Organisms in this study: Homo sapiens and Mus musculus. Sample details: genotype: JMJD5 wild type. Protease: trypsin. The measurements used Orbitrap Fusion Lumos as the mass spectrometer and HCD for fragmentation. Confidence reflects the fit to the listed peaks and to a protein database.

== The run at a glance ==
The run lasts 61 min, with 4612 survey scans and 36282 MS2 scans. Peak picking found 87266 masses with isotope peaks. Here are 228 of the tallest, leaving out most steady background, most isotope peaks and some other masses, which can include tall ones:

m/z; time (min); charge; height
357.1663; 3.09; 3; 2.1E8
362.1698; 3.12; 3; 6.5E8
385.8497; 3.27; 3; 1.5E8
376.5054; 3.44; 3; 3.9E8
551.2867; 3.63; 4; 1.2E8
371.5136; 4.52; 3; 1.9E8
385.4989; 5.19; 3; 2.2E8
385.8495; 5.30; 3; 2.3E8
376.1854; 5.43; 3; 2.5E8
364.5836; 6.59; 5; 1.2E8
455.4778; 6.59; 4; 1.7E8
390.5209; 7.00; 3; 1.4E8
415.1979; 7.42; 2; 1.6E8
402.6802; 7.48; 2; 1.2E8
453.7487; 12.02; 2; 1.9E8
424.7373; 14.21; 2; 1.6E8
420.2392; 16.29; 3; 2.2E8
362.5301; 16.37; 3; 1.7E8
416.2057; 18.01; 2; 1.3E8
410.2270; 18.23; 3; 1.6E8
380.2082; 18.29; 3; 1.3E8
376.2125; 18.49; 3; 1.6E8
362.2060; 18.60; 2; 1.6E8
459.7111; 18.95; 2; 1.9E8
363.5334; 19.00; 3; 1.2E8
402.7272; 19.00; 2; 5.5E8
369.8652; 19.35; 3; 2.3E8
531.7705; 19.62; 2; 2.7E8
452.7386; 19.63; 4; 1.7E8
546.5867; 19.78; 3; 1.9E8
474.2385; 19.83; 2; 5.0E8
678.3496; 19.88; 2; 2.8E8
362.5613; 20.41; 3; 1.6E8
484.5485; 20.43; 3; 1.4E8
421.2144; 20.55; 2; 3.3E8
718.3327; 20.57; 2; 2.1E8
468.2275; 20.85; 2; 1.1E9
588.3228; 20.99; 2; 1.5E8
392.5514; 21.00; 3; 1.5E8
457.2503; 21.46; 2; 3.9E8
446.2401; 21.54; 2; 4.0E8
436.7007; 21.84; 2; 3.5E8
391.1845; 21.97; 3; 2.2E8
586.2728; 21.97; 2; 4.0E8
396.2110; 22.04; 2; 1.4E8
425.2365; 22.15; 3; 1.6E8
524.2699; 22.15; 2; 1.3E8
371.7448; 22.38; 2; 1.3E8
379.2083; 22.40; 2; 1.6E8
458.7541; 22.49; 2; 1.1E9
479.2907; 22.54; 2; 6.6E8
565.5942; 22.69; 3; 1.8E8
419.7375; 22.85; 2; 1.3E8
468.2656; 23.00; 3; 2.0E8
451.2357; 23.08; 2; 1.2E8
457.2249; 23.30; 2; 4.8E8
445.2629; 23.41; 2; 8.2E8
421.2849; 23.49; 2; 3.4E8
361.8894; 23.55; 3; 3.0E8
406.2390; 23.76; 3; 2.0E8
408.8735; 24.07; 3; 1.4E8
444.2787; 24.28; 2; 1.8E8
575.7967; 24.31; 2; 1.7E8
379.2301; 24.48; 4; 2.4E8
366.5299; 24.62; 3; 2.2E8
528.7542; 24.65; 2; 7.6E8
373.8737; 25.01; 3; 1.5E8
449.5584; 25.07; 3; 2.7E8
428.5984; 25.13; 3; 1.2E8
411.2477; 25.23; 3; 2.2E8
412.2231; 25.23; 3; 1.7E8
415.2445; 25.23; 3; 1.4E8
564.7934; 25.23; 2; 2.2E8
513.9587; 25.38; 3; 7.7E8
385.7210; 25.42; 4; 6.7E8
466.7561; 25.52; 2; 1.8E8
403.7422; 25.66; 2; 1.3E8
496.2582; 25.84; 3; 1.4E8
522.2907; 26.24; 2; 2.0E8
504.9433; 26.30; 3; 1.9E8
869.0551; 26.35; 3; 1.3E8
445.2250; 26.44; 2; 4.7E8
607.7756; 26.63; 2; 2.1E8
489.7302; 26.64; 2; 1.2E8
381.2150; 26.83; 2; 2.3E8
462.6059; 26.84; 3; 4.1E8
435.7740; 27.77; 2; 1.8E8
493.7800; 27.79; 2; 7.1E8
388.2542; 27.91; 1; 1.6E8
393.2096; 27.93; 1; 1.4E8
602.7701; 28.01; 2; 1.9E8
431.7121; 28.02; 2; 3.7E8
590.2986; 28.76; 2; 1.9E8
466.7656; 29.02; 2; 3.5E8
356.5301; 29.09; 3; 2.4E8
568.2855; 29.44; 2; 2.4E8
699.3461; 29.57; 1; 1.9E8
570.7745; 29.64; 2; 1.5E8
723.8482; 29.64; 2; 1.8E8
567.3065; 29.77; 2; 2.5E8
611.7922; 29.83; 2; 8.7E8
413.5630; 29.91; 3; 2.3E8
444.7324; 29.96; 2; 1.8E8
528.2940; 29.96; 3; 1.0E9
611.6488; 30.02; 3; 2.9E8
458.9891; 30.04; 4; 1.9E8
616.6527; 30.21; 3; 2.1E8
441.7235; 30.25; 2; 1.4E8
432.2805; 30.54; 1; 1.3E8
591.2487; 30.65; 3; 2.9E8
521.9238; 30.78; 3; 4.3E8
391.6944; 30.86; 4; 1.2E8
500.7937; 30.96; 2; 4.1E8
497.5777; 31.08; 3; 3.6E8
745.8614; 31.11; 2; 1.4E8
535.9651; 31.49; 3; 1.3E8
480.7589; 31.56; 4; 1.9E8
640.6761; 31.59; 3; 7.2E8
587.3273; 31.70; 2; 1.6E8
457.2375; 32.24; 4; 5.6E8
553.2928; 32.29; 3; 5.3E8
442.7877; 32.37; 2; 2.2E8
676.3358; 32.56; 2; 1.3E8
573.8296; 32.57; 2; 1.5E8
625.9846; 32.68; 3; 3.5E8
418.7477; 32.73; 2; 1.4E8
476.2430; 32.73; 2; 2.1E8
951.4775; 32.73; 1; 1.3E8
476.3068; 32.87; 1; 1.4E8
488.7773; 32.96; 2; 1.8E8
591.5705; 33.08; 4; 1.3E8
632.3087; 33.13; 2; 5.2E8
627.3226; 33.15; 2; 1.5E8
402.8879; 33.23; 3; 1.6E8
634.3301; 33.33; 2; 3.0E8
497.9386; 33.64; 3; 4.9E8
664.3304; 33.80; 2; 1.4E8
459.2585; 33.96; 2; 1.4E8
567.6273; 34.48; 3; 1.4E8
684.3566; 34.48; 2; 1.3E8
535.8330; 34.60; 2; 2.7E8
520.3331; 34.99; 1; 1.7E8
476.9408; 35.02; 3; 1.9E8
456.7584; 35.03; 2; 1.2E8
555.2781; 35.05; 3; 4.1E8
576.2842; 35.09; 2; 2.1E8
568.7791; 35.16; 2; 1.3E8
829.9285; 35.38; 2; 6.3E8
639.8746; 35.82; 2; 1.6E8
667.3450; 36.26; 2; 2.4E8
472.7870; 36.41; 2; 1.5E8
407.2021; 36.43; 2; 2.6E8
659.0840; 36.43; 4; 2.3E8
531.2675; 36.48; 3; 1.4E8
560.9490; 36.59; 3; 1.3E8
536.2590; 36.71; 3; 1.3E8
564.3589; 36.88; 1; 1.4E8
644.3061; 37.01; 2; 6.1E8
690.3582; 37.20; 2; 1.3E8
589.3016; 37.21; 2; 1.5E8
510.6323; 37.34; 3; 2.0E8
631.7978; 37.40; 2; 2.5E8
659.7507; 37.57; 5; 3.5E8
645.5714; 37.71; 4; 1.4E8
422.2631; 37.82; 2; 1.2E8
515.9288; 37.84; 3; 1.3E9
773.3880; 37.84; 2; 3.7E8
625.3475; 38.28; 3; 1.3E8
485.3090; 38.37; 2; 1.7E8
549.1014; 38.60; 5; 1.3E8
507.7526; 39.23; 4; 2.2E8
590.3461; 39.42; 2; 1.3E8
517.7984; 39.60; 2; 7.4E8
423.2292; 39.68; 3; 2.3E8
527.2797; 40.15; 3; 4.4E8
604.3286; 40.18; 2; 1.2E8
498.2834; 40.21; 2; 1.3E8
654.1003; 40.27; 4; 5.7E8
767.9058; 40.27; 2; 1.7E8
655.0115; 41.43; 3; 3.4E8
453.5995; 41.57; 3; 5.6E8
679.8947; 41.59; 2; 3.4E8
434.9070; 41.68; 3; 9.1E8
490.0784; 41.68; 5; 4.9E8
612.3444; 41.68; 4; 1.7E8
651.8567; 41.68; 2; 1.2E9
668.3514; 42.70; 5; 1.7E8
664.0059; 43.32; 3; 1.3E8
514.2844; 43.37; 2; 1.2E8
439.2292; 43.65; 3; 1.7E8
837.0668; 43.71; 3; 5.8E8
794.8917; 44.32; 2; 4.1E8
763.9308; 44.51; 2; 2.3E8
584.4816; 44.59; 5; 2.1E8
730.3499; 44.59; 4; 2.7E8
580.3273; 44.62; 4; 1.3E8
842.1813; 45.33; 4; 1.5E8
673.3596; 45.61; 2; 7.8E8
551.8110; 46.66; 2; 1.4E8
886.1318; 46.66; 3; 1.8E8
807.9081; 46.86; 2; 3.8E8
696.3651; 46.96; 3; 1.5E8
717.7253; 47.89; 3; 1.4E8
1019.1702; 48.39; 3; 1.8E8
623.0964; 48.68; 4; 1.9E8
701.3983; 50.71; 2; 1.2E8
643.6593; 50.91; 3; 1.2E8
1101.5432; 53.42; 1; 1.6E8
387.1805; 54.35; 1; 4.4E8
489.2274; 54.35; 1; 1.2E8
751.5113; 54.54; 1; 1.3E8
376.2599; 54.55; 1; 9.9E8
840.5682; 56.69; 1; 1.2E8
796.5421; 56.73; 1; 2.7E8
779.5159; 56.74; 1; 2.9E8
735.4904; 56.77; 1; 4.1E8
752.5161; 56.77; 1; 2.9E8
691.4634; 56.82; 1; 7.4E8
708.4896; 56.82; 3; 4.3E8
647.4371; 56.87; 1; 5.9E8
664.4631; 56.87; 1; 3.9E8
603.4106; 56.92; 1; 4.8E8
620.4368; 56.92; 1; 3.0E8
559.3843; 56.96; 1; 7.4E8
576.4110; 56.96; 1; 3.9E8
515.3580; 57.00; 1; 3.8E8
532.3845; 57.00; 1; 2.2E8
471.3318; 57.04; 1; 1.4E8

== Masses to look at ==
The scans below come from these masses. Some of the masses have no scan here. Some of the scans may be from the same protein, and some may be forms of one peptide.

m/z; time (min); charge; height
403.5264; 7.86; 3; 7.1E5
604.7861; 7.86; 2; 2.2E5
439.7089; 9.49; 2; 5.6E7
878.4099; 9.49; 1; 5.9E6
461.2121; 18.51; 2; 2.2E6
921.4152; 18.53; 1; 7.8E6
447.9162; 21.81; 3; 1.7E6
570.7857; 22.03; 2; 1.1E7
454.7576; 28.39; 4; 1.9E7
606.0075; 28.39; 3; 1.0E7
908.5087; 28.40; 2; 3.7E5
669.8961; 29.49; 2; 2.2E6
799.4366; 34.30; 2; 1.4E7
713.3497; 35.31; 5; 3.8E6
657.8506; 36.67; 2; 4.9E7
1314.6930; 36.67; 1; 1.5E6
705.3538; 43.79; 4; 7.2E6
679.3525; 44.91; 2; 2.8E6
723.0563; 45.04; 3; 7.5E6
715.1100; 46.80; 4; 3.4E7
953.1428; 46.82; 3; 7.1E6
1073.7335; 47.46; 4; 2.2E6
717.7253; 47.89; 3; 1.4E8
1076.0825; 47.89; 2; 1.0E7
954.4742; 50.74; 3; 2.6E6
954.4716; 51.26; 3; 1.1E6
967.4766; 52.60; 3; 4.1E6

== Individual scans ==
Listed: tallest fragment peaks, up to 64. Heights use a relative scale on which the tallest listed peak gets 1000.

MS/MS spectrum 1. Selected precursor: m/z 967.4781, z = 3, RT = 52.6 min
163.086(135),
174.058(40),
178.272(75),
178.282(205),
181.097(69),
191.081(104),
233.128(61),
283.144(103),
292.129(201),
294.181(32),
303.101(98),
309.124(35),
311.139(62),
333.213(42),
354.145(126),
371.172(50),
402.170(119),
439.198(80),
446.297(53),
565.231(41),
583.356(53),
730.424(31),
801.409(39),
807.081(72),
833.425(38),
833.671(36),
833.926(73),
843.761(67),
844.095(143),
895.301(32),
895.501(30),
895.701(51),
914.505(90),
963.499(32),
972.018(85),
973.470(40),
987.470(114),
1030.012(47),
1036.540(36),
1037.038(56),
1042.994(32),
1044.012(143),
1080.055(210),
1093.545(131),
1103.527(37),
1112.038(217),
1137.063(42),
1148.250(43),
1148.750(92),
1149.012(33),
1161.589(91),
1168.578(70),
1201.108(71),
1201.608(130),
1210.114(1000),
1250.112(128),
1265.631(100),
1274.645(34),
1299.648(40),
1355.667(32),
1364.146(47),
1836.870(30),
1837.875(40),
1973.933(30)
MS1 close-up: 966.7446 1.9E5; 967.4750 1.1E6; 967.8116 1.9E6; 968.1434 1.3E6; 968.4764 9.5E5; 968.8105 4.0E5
Matches:
1. (carb)-FYQPYSEDTQQQIIRETFHLVSK, 0.85
2. none of these, 0.15
Protein: AP-3 complex subunit sigma-1 (AP3S1, Q92572)
What each peak is: a1 at 163.086, b1 at 191.081, internal YQ at 292.129, y3 at 333.213, b2 at 354.145, y4 at 446.297, y5 at 583.356, y6 at 730.424, y20^3+ at 807.081, y15^2+ at 914.505, y16-NH3^2+ at 963.499, y16^2+ at 972.018, y17^2+ at 1036.540, y17^2+ M+1 at 1037.038, y18^2+ at 1080.055, y19^2+ at 1161.589, y20-H2O^2+ at 1201.108, y20-NH3^2+ at 1201.608, y20^2+ at 1210.114, y21-NH3^2+ at 1265.631, y22^2+ at 1355.667

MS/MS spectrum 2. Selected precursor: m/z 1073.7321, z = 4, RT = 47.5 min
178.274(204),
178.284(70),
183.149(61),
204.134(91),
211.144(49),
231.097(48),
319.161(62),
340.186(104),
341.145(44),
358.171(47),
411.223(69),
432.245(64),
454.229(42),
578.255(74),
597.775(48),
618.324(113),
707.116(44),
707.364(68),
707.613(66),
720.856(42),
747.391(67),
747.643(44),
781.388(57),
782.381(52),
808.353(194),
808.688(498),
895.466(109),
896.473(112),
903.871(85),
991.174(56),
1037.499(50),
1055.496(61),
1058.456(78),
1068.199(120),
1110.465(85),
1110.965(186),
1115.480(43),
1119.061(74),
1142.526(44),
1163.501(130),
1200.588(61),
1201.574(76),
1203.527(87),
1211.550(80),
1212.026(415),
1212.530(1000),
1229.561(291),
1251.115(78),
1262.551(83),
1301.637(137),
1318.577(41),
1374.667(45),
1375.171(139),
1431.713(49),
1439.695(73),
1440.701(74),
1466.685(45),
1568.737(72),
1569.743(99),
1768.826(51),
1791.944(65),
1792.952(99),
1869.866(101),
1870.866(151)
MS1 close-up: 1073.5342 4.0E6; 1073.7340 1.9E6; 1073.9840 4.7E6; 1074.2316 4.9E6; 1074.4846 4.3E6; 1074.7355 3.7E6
Matches:
1. TEFTRFLC(cam)SSPLEAETPPNGPDC(cam)GYGSFHQQYWLDGK, 0.90
Protein: a variant or close relative of Arginyl-tRNA--protein transferase 1 (ATE1, O95260)
What each peak is: internal PL-CO at 183.149, y2 at 204.134, internal PL at 211.144, b2 at 231.097, y3 at 319.161, internal PLE at 340.186, internal PLEA at 411.223, y4 at 432.245, internal PPNGPD at 578.255, y5 at 618.324, y6 at 781.388, b6 at 782.381, y21^3+ at 808.353, y21^3+ M+1 at 808.688, b7 at 895.466, b7 M+1 at 896.473, y8 at 1037.499, b8 at 1055.496, b9 at 1142.526, y20^2+ at 1163.501, b10-H2O at 1211.550, y21^2+ at 1212.026, b10-NH3 at 1212.530, b10 at 1229.561, y22^2+ at 1262.551, b12 at 1439.695, b12 M+1 at 1440.701, b13 at 1568.737, b13 M+1 at 1569.743, b15 at 1768.826, b16 at 1869.866, b16 M+1 at 1870.866

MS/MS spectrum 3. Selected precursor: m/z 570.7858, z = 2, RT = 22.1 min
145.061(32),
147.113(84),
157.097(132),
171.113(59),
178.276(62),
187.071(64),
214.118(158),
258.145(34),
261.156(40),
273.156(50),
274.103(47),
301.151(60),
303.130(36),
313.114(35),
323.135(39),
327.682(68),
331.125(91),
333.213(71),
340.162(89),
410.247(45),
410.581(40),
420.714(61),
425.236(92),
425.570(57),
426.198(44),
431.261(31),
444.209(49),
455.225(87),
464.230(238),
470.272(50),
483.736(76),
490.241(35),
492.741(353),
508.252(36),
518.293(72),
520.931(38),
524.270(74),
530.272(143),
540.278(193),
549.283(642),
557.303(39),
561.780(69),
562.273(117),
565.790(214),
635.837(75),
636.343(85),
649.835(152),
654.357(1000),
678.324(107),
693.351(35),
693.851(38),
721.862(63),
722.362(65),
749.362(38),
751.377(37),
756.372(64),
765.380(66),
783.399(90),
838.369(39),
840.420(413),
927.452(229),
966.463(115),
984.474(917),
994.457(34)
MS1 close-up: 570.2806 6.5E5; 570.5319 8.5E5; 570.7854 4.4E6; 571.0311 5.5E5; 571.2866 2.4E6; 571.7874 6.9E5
Matches:
1. (carb)-LGSGEPSHSVK, 0.85
2. none of these, 0.15
Protein: Arginyl-tRNA--protein transferase 1 (ATE1, O95260)
What each peak is: internal GS at 145.061, y1 at 147.113, b1 at 157.097, internal GE at 187.071, b2 at 214.118, a3 at 273.156, internal SGE at 274.103, b3 at 301.151, y6^2+ at 327.682, internal GSGE at 331.125, y3 at 333.213, b4-H2O at 340.162, y8^2+ at 420.714, y9-H2O^2+ at 455.225, y9^2+ at 464.230, y4 at 470.272, y10-H2O^2+ at 483.736, y10^2+ at 492.741, internal PSHSV at 508.252, y5-NH3 at 540.278, y5 at 557.303, precursor-H2O^2+ at 561.780, precursor-NH3^2+ at 562.273, y6-H2O at 636.343, y6 at 654.357, y7 at 783.399, y8 at 840.420, y9 at 927.452, y10-H2O at 966.463, y10 at 984.474, b10 at 994.457

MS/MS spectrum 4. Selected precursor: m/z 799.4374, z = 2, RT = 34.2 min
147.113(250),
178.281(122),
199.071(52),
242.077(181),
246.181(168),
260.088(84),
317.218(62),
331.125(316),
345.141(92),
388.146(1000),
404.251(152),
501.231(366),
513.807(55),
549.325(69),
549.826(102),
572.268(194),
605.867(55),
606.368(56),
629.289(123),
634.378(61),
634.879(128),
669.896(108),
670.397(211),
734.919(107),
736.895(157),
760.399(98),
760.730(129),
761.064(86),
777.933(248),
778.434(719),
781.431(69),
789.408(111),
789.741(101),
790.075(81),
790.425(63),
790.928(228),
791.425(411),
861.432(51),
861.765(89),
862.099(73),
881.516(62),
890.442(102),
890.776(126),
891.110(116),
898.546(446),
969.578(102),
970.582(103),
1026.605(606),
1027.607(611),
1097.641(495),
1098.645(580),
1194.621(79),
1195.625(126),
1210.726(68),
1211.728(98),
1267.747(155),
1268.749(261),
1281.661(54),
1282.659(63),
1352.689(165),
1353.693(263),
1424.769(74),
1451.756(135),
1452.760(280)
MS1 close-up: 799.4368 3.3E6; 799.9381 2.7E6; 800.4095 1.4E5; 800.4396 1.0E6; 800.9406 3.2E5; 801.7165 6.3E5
Matches:
1. (carb)-SEAGLAGAPARAVSAVK, 0.90
Protein: AP-3 complex subunit sigma-1 (AP3S1, Q92572)
What each peak is: y1 at 147.113, b2-H2O at 242.077, y2 at 246.181, b2 at 260.088, y3 at 317.218, b3 at 331.125, b4 at 388.146, y4 at 404.251, b5 at 501.231, y11^2+ at 513.807, y12^2+ at 549.325, b6 at 572.268, y13^2+ at 605.867, y13^2+ M+1 at 606.368, b7 at 629.289, y14^2+ at 634.378, y15^2+ at 669.896, precursor-H2O^2+ at 790.425, precursor-NH3^2+ at 790.928, precursor-NH3^2+ M+1 at 791.425, y9-NH3 at 881.516, y9 at 898.546, y10 at 969.578, y10 M+1 at 970.582, y11 at 1026.605, y11 M+1 at 1027.607, y12 at 1097.641, y12 M+1 at 1098.645, b13 at 1194.621, y13 at 1210.726, y13 M+1 at 1211.728, y14 at 1267.747, b14 at 1281.661, b14 M+1 at 1282.659, b15 at 1352.689, b15 M+1 at 1353.693, b16 at 1451.756

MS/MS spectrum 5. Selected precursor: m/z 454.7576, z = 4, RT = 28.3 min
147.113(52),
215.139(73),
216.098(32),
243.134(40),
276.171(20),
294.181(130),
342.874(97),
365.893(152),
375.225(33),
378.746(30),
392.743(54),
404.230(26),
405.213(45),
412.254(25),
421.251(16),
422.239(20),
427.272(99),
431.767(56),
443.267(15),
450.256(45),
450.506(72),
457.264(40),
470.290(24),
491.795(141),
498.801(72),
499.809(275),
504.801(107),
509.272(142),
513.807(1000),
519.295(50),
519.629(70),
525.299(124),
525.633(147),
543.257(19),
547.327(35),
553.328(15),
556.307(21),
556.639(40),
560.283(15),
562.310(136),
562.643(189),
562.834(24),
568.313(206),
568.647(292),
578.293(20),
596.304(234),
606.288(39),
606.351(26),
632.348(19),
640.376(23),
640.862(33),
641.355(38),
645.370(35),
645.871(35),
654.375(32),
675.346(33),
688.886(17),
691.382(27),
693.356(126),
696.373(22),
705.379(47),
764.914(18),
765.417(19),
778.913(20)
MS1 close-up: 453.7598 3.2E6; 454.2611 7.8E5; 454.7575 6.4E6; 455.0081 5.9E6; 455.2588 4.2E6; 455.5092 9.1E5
Matches:
1. LEVRVVRSSPPSSQFK, 0.99
Protein: Arginyl-tRNA--protein transferase 1 (ATE1, O95260)
What each peak is: y1 at 147.113, a2 at 215.139, internal SQ at 216.098, b2 at 243.134, y2-H2O at 276.171, y2 at 294.181, b9^3+ at 342.874, b10^3+ at 375.225, y3-H2O at 404.230, y3-NH3 at 405.213, y3 at 422.239, precursor-H2O^4+ at 450.256, precursor-NH3^4+ at 450.506, b8^2+ at 470.290, b9-H2O^2+ at 504.801, y4 at 509.272, b9^2+ at 513.807, y14^3+ at 525.299, y14^3+ M+1 at 525.633, b10-H2O^2+ at 553.328, y15^3+ at 568.313, y15^3+ M+1 at 568.647, y5-H2O at 578.293, y5 at 596.304, b12-H2O^2+ at 645.370, b12-H2O^2+ M+1 at 645.871, b12^2+ at 654.375, y6-H2O at 675.346, b13-H2O^2+ at 688.886, y6 at 693.356

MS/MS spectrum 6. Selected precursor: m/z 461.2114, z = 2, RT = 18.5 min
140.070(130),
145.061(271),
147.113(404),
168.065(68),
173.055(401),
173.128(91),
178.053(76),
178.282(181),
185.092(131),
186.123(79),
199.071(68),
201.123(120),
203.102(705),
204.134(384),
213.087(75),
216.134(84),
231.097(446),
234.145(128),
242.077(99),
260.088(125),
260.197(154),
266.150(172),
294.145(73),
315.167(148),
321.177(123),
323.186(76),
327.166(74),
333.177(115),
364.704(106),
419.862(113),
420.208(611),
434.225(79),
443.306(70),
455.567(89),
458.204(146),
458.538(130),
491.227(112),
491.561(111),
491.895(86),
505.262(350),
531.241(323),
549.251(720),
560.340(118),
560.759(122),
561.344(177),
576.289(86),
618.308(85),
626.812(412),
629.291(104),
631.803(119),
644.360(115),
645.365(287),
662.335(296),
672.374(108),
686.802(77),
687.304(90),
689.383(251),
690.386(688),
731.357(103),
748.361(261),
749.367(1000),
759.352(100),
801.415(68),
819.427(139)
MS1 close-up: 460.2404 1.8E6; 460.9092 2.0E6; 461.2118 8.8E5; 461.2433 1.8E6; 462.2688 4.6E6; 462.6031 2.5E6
Matches:
1. (carb)-ESLESEGK, 0.90
Protein: Arginyl-tRNA--protein transferase 1 (ATE1, O95260)
What each peak is: a1 at 145.061, y1 at 147.113, b1 at 173.055, y2-H2O at 186.123, y2 at 204.134, b2-H2O at 242.077, b2 at 260.088, y3-H2O at 315.167, y3 at 333.177, y4 at 420.208, y5-H2O at 531.241, y5 at 549.251, y6 at 662.335, y7-H2O at 731.357, y7 at 749.367

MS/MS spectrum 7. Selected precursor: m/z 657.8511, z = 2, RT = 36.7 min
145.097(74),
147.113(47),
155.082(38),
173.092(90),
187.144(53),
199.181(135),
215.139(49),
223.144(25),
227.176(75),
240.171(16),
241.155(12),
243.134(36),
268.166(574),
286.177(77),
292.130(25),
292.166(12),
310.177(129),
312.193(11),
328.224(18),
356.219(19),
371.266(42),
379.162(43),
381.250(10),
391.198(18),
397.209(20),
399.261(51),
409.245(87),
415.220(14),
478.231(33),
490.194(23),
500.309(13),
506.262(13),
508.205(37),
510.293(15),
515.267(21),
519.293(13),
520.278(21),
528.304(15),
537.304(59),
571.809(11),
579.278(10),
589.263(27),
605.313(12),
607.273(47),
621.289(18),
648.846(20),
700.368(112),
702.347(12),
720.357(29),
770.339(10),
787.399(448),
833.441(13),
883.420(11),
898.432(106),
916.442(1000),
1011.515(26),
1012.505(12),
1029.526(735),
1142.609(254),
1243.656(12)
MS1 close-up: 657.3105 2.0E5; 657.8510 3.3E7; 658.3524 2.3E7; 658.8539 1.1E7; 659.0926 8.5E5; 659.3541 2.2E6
Matches:
1. ATLLESYQVYK, 0.99
Protein: Arginyl-tRNA--protein transferase 1 (ATE1, O95260)
What each peak is: a2 at 145.097, y1 at 147.113, b2-H2O at 155.082, b2 at 173.092, internal TL-CO at 187.144, internal LL-CO at 199.181, internal TL at 215.139, internal LL at 227.176, internal LE at 243.134, b3-H2O at 268.166, b3 at 286.177, internal YQ at 292.130, y2-H2O at 292.166, y2 at 310.177, internal TLL at 328.224, internal LLE at 356.219, a4 at 371.266, internal SYQ at 379.162, b4-H2O at 381.250, internal YQV at 391.198, b4 at 399.261, y3 at 409.245, internal SYQV at 478.231, a5 at 500.309, y8-H2O^2+ at 506.262, internal ESYQ at 508.205, b5-H2O at 510.293, y8^2+ at 515.267, y4-H2O at 519.293, y4-NH3 at 520.278, b5 at 528.304, y4 at 537.304, y9^2+ at 571.809, precursor-H2O^2+ at 648.846, y5 at 700.368, y6 at 787.399, y7-H2O at 898.432, y7 at 916.442, y8-H2O at 1011.515, y8-NH3 at 1012.505, y8 at 1029.526, y9 at 1142.609, y10 at 1243.656

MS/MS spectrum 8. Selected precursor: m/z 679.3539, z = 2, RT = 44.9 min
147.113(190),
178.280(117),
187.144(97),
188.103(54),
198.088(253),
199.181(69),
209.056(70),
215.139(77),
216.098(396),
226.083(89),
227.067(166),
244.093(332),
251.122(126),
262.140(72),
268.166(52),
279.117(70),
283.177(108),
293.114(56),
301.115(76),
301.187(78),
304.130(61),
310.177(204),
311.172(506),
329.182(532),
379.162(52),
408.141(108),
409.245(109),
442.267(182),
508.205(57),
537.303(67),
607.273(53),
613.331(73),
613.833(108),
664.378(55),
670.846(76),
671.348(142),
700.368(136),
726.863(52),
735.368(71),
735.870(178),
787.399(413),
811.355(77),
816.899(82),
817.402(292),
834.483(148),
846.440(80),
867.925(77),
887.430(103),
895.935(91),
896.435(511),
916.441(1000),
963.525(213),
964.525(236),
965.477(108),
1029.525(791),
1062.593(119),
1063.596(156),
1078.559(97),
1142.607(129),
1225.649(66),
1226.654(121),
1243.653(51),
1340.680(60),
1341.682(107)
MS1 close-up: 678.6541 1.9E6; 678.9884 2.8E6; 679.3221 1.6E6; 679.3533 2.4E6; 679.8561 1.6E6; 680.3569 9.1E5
Relative to scan 7, the neutral mass is about 43.01 Da heavier. Shared peaks include scan 7's y3, y4, y5, y6, y7, y8, y9 and y10. Moved by the same mass: scan 7's b2 to 216.098, b3 to 329.182, b4 to 442.267.
Matches:
1. (carb)-ATLLESYQVYK, 0.85
2. none of these, 0.15
Protein: Arginyl-tRNA--protein transferase 1 (ATE1, O95260)
What each peak is: y1 at 147.113, internal TL-CO at 187.144, a2 at 188.103, b2-H2O at 198.088, internal TL at 215.139, b2 at 216.098, a3 at 301.187, y2 at 310.177, b3-H2O at 311.172, b3 at 329.182, internal SYQ at 379.162, y3 at 409.245, b4 at 442.267, internal ESYQ at 508.205, y4 at 537.303, y10-H2O^2+ at 613.331, y10-H2O^2+ M+1 at 613.833, precursor-NH3^2+ at 670.846, y5 at 700.368, y6 at 787.399, y7 at 916.441, y8 at 1029.525, y9 at 1142.607, y10-H2O at 1225.649, y10 at 1243.653

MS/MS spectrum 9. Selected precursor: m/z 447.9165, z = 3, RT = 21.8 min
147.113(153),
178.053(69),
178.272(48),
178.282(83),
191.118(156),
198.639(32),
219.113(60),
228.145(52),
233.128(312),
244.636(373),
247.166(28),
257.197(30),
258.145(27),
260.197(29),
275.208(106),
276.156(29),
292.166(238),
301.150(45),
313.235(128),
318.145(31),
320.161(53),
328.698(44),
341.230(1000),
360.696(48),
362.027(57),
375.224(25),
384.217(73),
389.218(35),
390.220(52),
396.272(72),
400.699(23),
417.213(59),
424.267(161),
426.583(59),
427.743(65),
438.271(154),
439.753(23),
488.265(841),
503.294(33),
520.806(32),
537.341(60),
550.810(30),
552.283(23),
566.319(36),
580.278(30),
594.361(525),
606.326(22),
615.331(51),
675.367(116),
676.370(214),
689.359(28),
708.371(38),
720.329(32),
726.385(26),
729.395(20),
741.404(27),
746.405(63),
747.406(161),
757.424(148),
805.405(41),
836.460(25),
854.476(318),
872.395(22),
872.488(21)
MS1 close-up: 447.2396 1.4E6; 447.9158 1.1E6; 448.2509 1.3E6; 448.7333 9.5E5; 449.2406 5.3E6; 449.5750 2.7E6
Matches:
1. RAIM(ox)PYGVYKK, 0.99
Protein: Arginyl-tRNA--protein transferase 1 (ATE1, O95260)
What each peak is: y1 at 147.113, b2 at 228.145, b4^2+ at 244.636, y2-H2O at 257.197, y2 at 275.208, internal YK at 292.166, a3 at 313.235, internal PYG at 318.145, internal YGV at 320.161, b3 at 341.230, internal PYGV at 417.213, b4-CH4SO at 424.267, precursor-CH4SO^3+ at 426.583, y7^2+ at 427.743, y3 at 438.271, b4 at 488.265, y4 at 537.341, internal PYGVY at 580.278, y5 at 594.361, internal PYGVYK at 708.371, b7-CH4SO at 741.404, y6 at 757.424, b7 at 805.405, y7 at 854.476

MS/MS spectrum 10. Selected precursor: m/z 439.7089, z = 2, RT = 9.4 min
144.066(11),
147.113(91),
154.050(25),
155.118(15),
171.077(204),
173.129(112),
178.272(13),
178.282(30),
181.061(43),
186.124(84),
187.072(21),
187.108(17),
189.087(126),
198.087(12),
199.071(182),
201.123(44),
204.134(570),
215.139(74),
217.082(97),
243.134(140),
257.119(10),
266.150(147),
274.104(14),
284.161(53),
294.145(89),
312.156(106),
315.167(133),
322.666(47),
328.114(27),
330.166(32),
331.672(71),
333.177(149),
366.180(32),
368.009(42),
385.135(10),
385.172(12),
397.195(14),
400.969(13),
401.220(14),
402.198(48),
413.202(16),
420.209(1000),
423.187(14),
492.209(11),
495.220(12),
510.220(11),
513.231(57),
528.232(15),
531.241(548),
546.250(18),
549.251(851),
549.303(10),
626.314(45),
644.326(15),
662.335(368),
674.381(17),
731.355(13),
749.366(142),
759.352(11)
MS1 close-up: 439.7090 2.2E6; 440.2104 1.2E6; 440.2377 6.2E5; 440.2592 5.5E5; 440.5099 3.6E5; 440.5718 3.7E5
Against scan 6, this peptide measures about 43.00 Da lighter. Shared peaks include that scan's y1, y2, y3, y4, y5, y6 and y7. Moved by the same mass: scan 6's b2 to 217.082.
Matches:
1. ESLESEGK, 0.99
Protein: Arginyl-tRNA--protein transferase 1 (ATE1, O95260)
What each peak is: y1 at 147.113, internal SL-CO at 173.129, y2-H2O at 186.124, internal EG at 187.072, y2-NH3 at 187.108, a2 at 189.087, b2-H2O at 199.071, internal SL at 201.123, y2 at 204.134, internal LE-CO at 215.139, b2 at 217.082, internal LE at 243.134, internal SEG at 274.104, b3-H2O at 312.156, y3-H2O at 315.167, y6-H2O^2+ at 322.666, b3 at 330.166, y6^2+ at 331.672, y3 at 333.177, y7-H2O^2+ at 366.180, y4-H2O at 402.198, y4 at 420.209, b5-H2O at 528.232, y5-H2O at 531.241, y5 at 549.251, y6-H2O at 644.326, y6 at 662.335, y7-H2O at 731.355, y7 at 749.366

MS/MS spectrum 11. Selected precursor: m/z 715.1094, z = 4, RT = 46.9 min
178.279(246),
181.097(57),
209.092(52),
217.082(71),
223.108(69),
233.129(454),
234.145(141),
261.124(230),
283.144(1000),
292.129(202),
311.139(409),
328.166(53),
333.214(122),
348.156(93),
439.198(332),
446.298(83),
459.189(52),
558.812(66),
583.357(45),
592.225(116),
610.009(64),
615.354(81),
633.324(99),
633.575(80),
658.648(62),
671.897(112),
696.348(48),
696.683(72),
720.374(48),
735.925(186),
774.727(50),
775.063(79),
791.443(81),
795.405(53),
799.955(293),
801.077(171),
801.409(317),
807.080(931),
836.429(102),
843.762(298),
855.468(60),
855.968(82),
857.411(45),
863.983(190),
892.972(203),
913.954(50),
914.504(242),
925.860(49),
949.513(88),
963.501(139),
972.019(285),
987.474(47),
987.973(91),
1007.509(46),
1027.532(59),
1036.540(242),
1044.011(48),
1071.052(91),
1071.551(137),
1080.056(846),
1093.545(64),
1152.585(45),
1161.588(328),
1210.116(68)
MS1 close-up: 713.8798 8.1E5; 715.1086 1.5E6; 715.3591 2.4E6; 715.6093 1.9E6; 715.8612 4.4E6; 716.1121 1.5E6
Relative to scan 1, the neutral mass is about 43.00 Da lighter. The peaks in common include scan 1's y5, y15^2+, y16^2+, y17^2+, y18^2+, y19^2+, y20^2+ and y20^3+. Shifted by that mass: scan 1's b2 to 311.139.
Matches:
1. FYQPYSEDTQQQIIRETFHLVSK, 0.99
Protein: AP-3 complex subunit sigma-1 (AP3S1, Q92572)
What each peak is: internal SE at 217.082, internal PY-CO at 233.129, y2 at 234.145, internal PY at 261.124, a2 at 283.144, internal YQ at 292.129, b2 at 311.139, y3 at 333.214, internal PYS at 348.156, b3 at 439.198, y4 at 446.298, y9^2+ at 558.812, y5 at 583.357, internal PYSED at 592.225, y15^3+ at 610.009, y10^2+ at 615.354, y11^2+ at 671.897, y18^3+ at 720.374, y12^2+ at 735.925, y19^3+ at 774.727, y19^3+ M+1 at 775.063, y13-NH3^2+ at 791.443, y13^2+ at 799.955, y20^3+ at 807.080, y14-NH3^2+ at 855.468, y14-NH3^2+ M+1 at 855.968, y14^2+ at 863.983, y15^2+ at 914.504, y16-NH3^2+ at 963.501, y16^2+ at 972.019, y17-H2O^2+ at 1027.532, y17^2+ at 1036.540, y18-H2O^2+ at 1071.052, y18-NH3^2+ at 1071.551, y18^2+ at 1080.056, y19-H2O^2+ at 1152.585, y19^2+ at 1161.588, y20^2+ at 1210.116

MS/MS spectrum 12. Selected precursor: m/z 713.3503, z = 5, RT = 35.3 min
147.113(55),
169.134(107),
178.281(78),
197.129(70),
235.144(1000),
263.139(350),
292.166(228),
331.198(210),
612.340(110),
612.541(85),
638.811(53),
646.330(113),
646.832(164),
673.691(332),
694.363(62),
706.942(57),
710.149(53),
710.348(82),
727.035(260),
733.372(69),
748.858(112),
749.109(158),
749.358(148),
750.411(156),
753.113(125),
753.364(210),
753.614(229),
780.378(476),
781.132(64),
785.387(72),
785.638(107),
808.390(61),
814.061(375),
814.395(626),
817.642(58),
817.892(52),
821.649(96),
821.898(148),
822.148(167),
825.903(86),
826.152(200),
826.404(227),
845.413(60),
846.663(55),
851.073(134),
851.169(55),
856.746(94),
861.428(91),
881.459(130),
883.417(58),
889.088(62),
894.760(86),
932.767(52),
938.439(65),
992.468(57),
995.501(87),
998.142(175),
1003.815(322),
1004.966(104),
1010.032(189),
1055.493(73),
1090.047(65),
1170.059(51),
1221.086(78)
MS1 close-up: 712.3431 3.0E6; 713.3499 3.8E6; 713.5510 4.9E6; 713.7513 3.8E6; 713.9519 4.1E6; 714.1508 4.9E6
Matches:
1. YVYKPVMNQTC(cam)C(cam)PQYTIRC(cam)RPLQFQPSK, 0.90
Protein: Arginyl-tRNA--protein transferase 1 (ATE1, O95260)
What each peak is: y1 at 147.113, internal PV-CO at 169.134, internal PV at 197.129, a2 at 235.144, b2 at 263.139, internal YK at 292.166, y3 at 331.198, y16^3+ at 673.691, y17^3+ at 727.035, b6 at 750.411, y18^3+ at 780.378, y19^3+ at 814.061, y19^3+ M+1 at 814.395, y20^3+ at 856.746, b7 at 881.459, y21^3+ at 894.760, y22^3+ at 938.439, b8 at 995.501, y24^3+ at 1003.815, y16^2+ at 1010.032, y17^2+ at 1090.047, y18^2+ at 1170.059

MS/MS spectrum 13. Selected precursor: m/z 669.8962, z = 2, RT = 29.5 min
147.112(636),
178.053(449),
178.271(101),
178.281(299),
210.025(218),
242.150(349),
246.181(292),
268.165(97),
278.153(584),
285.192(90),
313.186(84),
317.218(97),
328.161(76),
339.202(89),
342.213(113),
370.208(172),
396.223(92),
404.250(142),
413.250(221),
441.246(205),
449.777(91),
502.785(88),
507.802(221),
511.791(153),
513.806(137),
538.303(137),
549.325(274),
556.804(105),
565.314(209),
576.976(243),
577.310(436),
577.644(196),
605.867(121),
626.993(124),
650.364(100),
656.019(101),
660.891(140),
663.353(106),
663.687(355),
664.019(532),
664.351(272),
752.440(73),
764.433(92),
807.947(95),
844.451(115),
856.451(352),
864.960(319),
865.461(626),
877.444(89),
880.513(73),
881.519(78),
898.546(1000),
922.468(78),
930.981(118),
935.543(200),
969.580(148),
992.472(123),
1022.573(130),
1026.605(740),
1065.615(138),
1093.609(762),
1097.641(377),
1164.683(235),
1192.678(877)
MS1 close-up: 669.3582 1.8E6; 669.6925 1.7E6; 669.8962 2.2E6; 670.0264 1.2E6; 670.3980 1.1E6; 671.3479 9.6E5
Relative to scan 4, this peptide measures about 259.08 Da lighter. The peaks in common include scan 4's y4, y9, y10, y11, y11^2+, y12, y12^2+ and y13^2+. Moved by the same mass: scan 4's b5 to 242.150 (b3 here), b6 to 313.186 (b4 here), b7 to 370.208 (b5 here), b13 to 935.543 (b11 here), b14 to 1022.573 (b12 here).
Matches:
1. AGLAGAPARAVSAVK, 0.99
Protein: AP-3 complex subunit sigma-1 (AP3S1, Q92572)
What each peak is: y1 at 147.112, b3 at 242.150, y2 at 246.181, a4 at 285.192, b4 at 313.186, y3 at 317.218, a5 at 342.213, b5 at 370.208, y4 at 404.250, a6 at 413.250, b6 at 441.246, y9^2+ at 449.777, b12-H2O^2+ at 502.785, b12^2+ at 511.791, y11^2+ at 513.806, b7 at 538.303, y12^2+ at 549.325, y13^2+ at 605.867, precursor-H2O^2+ at 660.891, y9-NH3 at 881.519, y9 at 898.546, b11 at 935.543, y10 at 969.580, b12 at 1022.573, y11 at 1026.605, a13 at 1065.615, b13 at 1093.609, y12 at 1097.641, a14 at 1164.683, b14 at 1192.678

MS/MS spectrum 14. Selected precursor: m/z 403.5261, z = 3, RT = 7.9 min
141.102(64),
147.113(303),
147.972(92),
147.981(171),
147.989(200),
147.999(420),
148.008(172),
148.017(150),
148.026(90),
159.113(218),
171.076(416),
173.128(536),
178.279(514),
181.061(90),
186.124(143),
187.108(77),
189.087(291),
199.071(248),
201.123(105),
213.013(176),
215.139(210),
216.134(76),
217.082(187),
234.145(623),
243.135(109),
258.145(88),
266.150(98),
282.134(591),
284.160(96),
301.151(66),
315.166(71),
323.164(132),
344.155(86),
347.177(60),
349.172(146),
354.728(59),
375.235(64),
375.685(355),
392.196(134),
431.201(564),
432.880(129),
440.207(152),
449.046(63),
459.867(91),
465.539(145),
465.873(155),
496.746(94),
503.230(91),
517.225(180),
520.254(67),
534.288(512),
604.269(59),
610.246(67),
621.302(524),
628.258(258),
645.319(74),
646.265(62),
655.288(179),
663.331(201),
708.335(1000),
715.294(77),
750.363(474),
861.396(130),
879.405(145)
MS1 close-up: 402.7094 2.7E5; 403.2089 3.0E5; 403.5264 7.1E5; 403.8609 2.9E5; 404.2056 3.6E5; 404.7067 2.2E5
Compared with scan 10, the neutral mass is about 330.15 Da heavier. The peaks in common include that scan's b2 and y1. Moved by the same mass, divided by the ion's charge: that scan's y2 to 534.288 (y5 here), y3 to 663.331 (y6 here), y4 to 750.363 (y7 here), y5 to 879.405 (y8 here), y6^2+ to 496.746 (y9^2+ here).
Matches:
1. ESLESEGKN(deam)SK, 0.99
Protein: Arginyl-tRNA--protein transferase 1 (ATE1, O95260)
What each peak is: y1 at 147.113, a2 at 189.087, b2-H2O at 199.071, y2-H2O at 216.134, b2 at 217.082, y2 at 234.145, internal GKN(deam) at 301.151, internal EGK at 315.166, y6-H2O^2+ at 323.164, y3 at 349.172, y7^2+ at 375.685, y8-H2O^2+ at 431.201, y8^2+ at 440.207, y9^2+ at 496.746, y5 at 534.288, y6-H2O at 645.319, y6 at 663.331, y7 at 750.363, y8-H2O at 861.396, y8 at 879.405

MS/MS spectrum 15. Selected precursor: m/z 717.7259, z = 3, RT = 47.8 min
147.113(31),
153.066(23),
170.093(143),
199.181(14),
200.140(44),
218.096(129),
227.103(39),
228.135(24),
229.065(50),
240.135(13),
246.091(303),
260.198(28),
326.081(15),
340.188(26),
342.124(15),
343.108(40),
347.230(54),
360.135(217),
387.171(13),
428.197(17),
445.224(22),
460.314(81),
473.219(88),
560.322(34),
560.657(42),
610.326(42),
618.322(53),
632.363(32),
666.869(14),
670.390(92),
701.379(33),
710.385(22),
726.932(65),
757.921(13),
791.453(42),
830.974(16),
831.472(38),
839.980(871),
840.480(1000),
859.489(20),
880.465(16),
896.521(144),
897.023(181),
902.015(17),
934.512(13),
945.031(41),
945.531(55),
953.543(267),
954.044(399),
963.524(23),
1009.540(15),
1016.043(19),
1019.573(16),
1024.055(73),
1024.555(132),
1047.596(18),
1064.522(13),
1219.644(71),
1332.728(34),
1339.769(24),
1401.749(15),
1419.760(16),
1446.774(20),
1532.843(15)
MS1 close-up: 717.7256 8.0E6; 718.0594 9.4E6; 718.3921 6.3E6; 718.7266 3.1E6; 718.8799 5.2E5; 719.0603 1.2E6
Matches:
1. NMNLPEIPRNINIGDISIK, 0.99
Protein: AP-3 complex subunit sigma-1 (AP3S1, Q92572)
What each peak is: y1 at 147.113, internal NL-CO at 200.140, a2 at 218.096, internal PE at 227.103, internal NL at 228.135, b2-NH3 at 229.065, b2 at 246.091, y2 at 260.198, internal LPE at 340.188, b3-H2O at 342.124, b3-NH3 at 343.108, y3 at 347.230, b3 at 360.135, a4 at 445.224, y4 at 460.314, b4 at 473.219, y6 at 632.363, y12^2+ at 670.390, y13^2+ at 726.932, y14^2+ at 791.453, y15-H2O^2+ at 830.974, y15-NH3^2+ at 831.472, y15^2+ at 839.980, y15^2+ M+1 at 840.480, y8 at 859.489, y16^2+ at 896.521, y16^2+ M+1 at 897.023, y17-NH3^2+ at 945.031, y17-NH3^2+ M+1 at 945.531, y17^2+ at 953.543, y17^2+ M+1 at 954.044, y12 at 1339.769

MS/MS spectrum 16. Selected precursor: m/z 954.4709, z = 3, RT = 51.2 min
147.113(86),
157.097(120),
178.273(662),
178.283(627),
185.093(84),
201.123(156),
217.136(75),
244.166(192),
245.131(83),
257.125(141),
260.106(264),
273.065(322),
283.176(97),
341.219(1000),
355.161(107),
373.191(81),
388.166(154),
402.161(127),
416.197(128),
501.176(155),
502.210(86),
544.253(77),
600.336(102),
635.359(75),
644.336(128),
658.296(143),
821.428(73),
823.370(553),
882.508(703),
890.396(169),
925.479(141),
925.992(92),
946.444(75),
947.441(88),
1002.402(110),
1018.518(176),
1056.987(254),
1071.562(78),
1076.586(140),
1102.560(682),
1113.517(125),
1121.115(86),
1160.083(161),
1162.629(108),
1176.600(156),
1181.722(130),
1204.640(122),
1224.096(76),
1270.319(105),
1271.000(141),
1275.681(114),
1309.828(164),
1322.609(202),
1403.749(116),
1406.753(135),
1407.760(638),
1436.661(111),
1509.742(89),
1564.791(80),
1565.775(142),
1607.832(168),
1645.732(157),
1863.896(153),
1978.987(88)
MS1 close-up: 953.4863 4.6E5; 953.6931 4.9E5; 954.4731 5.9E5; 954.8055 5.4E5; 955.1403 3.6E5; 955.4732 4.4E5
Matches:
1. (carb)-LMQQNPAGELEGFQAQGHPPSLFPPK, 0.70
2. none of these, 0.30
Protein: Arginyl-tRNA--protein transferase 1 (ATE1, O95260), if the peptide is right
What each peak is: y1 at 147.113, b1 at 157.097, y2 at 244.166, internal AQG at 257.125, y3 at 341.219, internal PAGE at 355.161, internal MQQ at 388.166, b3 at 416.197, internal MQQN at 502.210, b4 at 544.253, b5 at 658.296, y8 at 882.508, y17^2+ at 925.479, y19^2+ at 1018.518, y10 at 1076.586, y21^2+ at 1102.560, y11 at 1204.640, y12 at 1275.681, y13 at 1403.749, y15 at 1607.832, y18 at 1978.987

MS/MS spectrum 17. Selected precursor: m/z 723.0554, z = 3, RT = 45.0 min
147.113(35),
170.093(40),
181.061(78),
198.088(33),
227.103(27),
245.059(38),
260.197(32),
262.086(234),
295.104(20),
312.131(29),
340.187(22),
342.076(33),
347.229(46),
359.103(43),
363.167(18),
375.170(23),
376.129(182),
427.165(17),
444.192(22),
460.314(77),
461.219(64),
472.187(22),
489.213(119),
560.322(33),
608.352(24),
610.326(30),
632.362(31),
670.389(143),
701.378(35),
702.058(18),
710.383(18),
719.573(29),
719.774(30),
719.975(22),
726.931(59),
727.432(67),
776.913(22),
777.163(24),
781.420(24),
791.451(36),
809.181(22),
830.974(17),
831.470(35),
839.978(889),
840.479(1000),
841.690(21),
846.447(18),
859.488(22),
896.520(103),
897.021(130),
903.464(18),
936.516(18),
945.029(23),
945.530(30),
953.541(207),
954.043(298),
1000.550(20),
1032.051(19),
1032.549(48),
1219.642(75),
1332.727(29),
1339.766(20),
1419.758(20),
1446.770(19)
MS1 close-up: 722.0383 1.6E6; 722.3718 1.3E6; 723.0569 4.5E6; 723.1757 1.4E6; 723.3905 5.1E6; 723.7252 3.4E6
Relative to scan 15, the neutral mass is about 15.99 Da heavier. The peaks in common include that scan's y8, y12, y12^2+, y13^2+, y14^2+, y15^2+, y16^2+ and y17^2+. Shifted by that mass: scan 15's b2 to 262.086, b3 to 376.129, b4 to 489.213.
Matches:
1. NM(ox)NLPEIPRNINIGDISIK, 0.99
Protein: AP-3 complex subunit sigma-1 (AP3S1, Q92572)
What each peak is: y1 at 147.113, b2-CH4SO at 198.088, internal PE at 227.103, b2-NH3 at 245.059, y2 at 260.197, b2 at 262.086, b3-CH4SO at 312.131, internal LPE at 340.187, y3 at 347.229, b3-NH3 at 359.103, internal M(ox)NL at 375.170, b3 at 376.129, y4 at 460.314, a4 at 461.219, b4-NH3 at 472.187, b4 at 489.213, y6 at 632.362, y12^2+ at 670.389, y13^2+ at 726.931, y7-H2O at 727.432, y14^2+ at 791.451, y15-H2O^2+ at 830.974, y15-NH3^2+ at 831.470, y15^2+ at 839.978, y15^2+ M+1 at 840.479, y8 at 859.488, y16^2+ at 896.520, y16^2+ M+1 at 897.021, y17-NH3^2+ at 945.029, y17-NH3^2+ M+1 at 945.530, y17^2+ at 953.541, y17^2+ M+1 at 954.043, y12 at 1339.766

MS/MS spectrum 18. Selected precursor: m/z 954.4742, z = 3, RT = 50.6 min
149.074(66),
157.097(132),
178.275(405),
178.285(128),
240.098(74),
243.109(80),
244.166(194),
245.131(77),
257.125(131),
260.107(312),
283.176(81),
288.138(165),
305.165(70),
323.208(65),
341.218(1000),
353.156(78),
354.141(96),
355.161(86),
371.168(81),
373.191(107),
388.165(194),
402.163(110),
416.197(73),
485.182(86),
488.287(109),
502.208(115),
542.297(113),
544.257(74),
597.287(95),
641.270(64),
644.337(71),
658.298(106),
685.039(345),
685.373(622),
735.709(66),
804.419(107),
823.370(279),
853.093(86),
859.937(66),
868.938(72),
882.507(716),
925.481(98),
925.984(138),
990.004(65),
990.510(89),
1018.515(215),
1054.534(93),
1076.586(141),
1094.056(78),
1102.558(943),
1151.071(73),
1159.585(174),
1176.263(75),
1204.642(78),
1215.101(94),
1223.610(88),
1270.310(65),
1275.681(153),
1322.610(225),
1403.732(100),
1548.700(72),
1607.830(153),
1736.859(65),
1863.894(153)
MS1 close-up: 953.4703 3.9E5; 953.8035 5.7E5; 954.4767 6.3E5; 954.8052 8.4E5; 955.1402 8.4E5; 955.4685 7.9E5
Matches:
1. (carb)-LMQQNPAGELEGFQAQGHPPSLFPPK, 0.75
2. none of these, 0.25
Protein: Arginyl-tRNA--protein transferase 1 (ATE1, O95260), if the peptide is right
What each peak is: b1 at 157.097, internal QN at 243.109, y2 at 244.166, internal QQ at 257.125, internal MQ at 260.107, b2 at 288.138, y3-H2O at 323.208, y3 at 341.218, internal PAGE at 355.161, internal QQN at 371.168, internal MQQ at 388.165, b3 at 416.197, y4 at 488.287, internal MQQN at 502.208, internal PPSLF at 542.297, b4 at 544.257, internal PAGELE at 597.287, b5-NH3 at 641.270, b5 at 658.298, y15^2+ at 804.419, y16-H2O^2+ at 859.937, y16^2+ at 868.938, y8 at 882.507, y17^2+ at 925.481, y17^2+ M+1 at 925.984, y18^2+ at 990.004, y18^2+ M+1 at 990.510, y19^2+ at 1018.515, y10 at 1076.586, y21-NH3^2+ at 1094.056, y21^2+ at 1102.558, y22-NH3^2+ at 1151.071, y22^2+ at 1159.585, y11 at 1204.642, y23-NH3^2+ at 1215.101, y23^2+ at 1223.610, y12 at 1275.681, y13 at 1403.732, y15 at 1607.830, y16 at 1736.859

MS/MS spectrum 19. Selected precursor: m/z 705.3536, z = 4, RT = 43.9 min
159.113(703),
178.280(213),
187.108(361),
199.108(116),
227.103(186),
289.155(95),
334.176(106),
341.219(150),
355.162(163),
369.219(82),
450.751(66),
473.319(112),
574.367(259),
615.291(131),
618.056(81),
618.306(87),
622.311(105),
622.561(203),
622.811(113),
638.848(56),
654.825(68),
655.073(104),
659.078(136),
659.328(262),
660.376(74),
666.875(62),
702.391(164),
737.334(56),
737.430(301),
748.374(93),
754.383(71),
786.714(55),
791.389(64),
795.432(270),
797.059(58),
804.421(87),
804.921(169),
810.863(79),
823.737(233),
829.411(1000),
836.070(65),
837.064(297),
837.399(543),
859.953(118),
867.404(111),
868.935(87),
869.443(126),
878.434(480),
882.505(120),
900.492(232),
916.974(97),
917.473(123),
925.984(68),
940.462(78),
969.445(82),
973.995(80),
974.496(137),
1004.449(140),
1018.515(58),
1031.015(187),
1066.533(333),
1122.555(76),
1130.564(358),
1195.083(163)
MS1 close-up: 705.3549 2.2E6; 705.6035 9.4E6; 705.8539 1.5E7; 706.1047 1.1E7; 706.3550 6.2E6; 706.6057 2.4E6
Matches:
1. LMQQNPAGELEGFQAQGHPPSLFPPK, 0.90
Protein: Arginyl-tRNA--protein transferase 1 (ATE1, O95260)
What each peak is: y3 at 341.219, b5 at 615.291, y15^2+ at 804.421, y16^2+ at 868.935, y16^2+ M+1 at 869.443, y8 at 882.505, y17-NH3^2+ at 916.974, y17-NH3^2+ M+1 at 917.473, b9 at 969.445, y19^2+ at 1018.515
Likely interfering peptide: SVFPEQANNNEWARYLYYTGRIK [z=4] - b2 at 187.108, b3 at 334.176, y4 at 473.319, y5 at 574.367, y6 at 737.430, y7 at 900.492

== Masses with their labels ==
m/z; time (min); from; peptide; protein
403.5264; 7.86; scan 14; ESLESEGKN(deam)SK; ATE1
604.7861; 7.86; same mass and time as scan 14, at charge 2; ESLESEGKN(deam)SK; ATE1
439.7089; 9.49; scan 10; ESLESEGK; ATE1
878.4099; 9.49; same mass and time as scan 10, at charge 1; ESLESEGK; ATE1
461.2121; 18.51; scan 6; (carb)-ESLESEGK; ATE1
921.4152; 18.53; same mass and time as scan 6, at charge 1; (carb)-ESLESEGK; ATE1
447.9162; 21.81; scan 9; RAIM(ox)PYGVYKK; ATE1
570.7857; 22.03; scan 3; (carb)-LGSGEPSHSVK; ATE1
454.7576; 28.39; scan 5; LEVRVVRSSPPSSQFK; ATE1
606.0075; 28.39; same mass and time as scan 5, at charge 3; LEVRVVRSSPPSSQFK; ATE1
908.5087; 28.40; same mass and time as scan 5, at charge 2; LEVRVVRSSPPSSQFK; ATE1
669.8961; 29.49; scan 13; AGLAGAPARAVSAVK; AP3S1
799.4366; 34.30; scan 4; (carb)-SEAGLAGAPARAVSAVK; AP3S1
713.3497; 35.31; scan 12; YVYKPVMNQTC(cam)C(cam)PQYTIRC(cam)RPLQFQPSK; ATE1
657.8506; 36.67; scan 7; ATLLESYQVYK; ATE1
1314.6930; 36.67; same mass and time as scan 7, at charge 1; ATLLESYQVYK; ATE1
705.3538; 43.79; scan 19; LMQQNPAGELEGFQAQGHPPSLFPPK; ATE1
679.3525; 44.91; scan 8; (carb)-ATLLESYQVYK; ATE1
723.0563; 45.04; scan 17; NM(ox)NLPEIPRNINIGDISIK; AP3S1
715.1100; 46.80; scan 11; FYQPYSEDTQQQIIRETFHLVSK; AP3S1
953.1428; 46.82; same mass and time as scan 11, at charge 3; FYQPYSEDTQQQIIRETFHLVSK; AP3S1
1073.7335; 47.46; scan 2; TEFTRFLC(cam)SSPLEAETPPNGPDC(cam)GYGSFHQQYWLDGK; a variant or close relative of ATE1
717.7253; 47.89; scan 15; NMNLPEIPRNINIGDISIK; AP3S1
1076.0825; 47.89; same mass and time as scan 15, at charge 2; NMNLPEIPRNINIGDISIK; AP3S1
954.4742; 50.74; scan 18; (carb)-LMQQNPAGELEGFQAQGHPPSLFPPK (uncertain); ATE1, if the peptide is right
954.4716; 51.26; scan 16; (carb)-LMQQNPAGELEGFQAQGHPPSLFPPK (uncertain); ATE1, if the peptide is right
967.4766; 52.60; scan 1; (carb)-FYQPYSEDTQQQIIRETFHLVSK; AP3S1

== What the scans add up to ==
- Scans 1, 4, 11, 13, 15 and 17: 4 peptides of AP-3 complex subunit sigma-1 (AP3S1, Q92572). These scans cover residues 19-41 and 150-185 of its 193 residues.
- Scans 2, 3, 5, 6, 7, 8, 9, 10, 12, 14 and 19: 9 peptides of Arginyl-tRNA--protein transferase 1 (ATE1, O95260) or of its close relatives. Scans 16 and 18 may belong here too.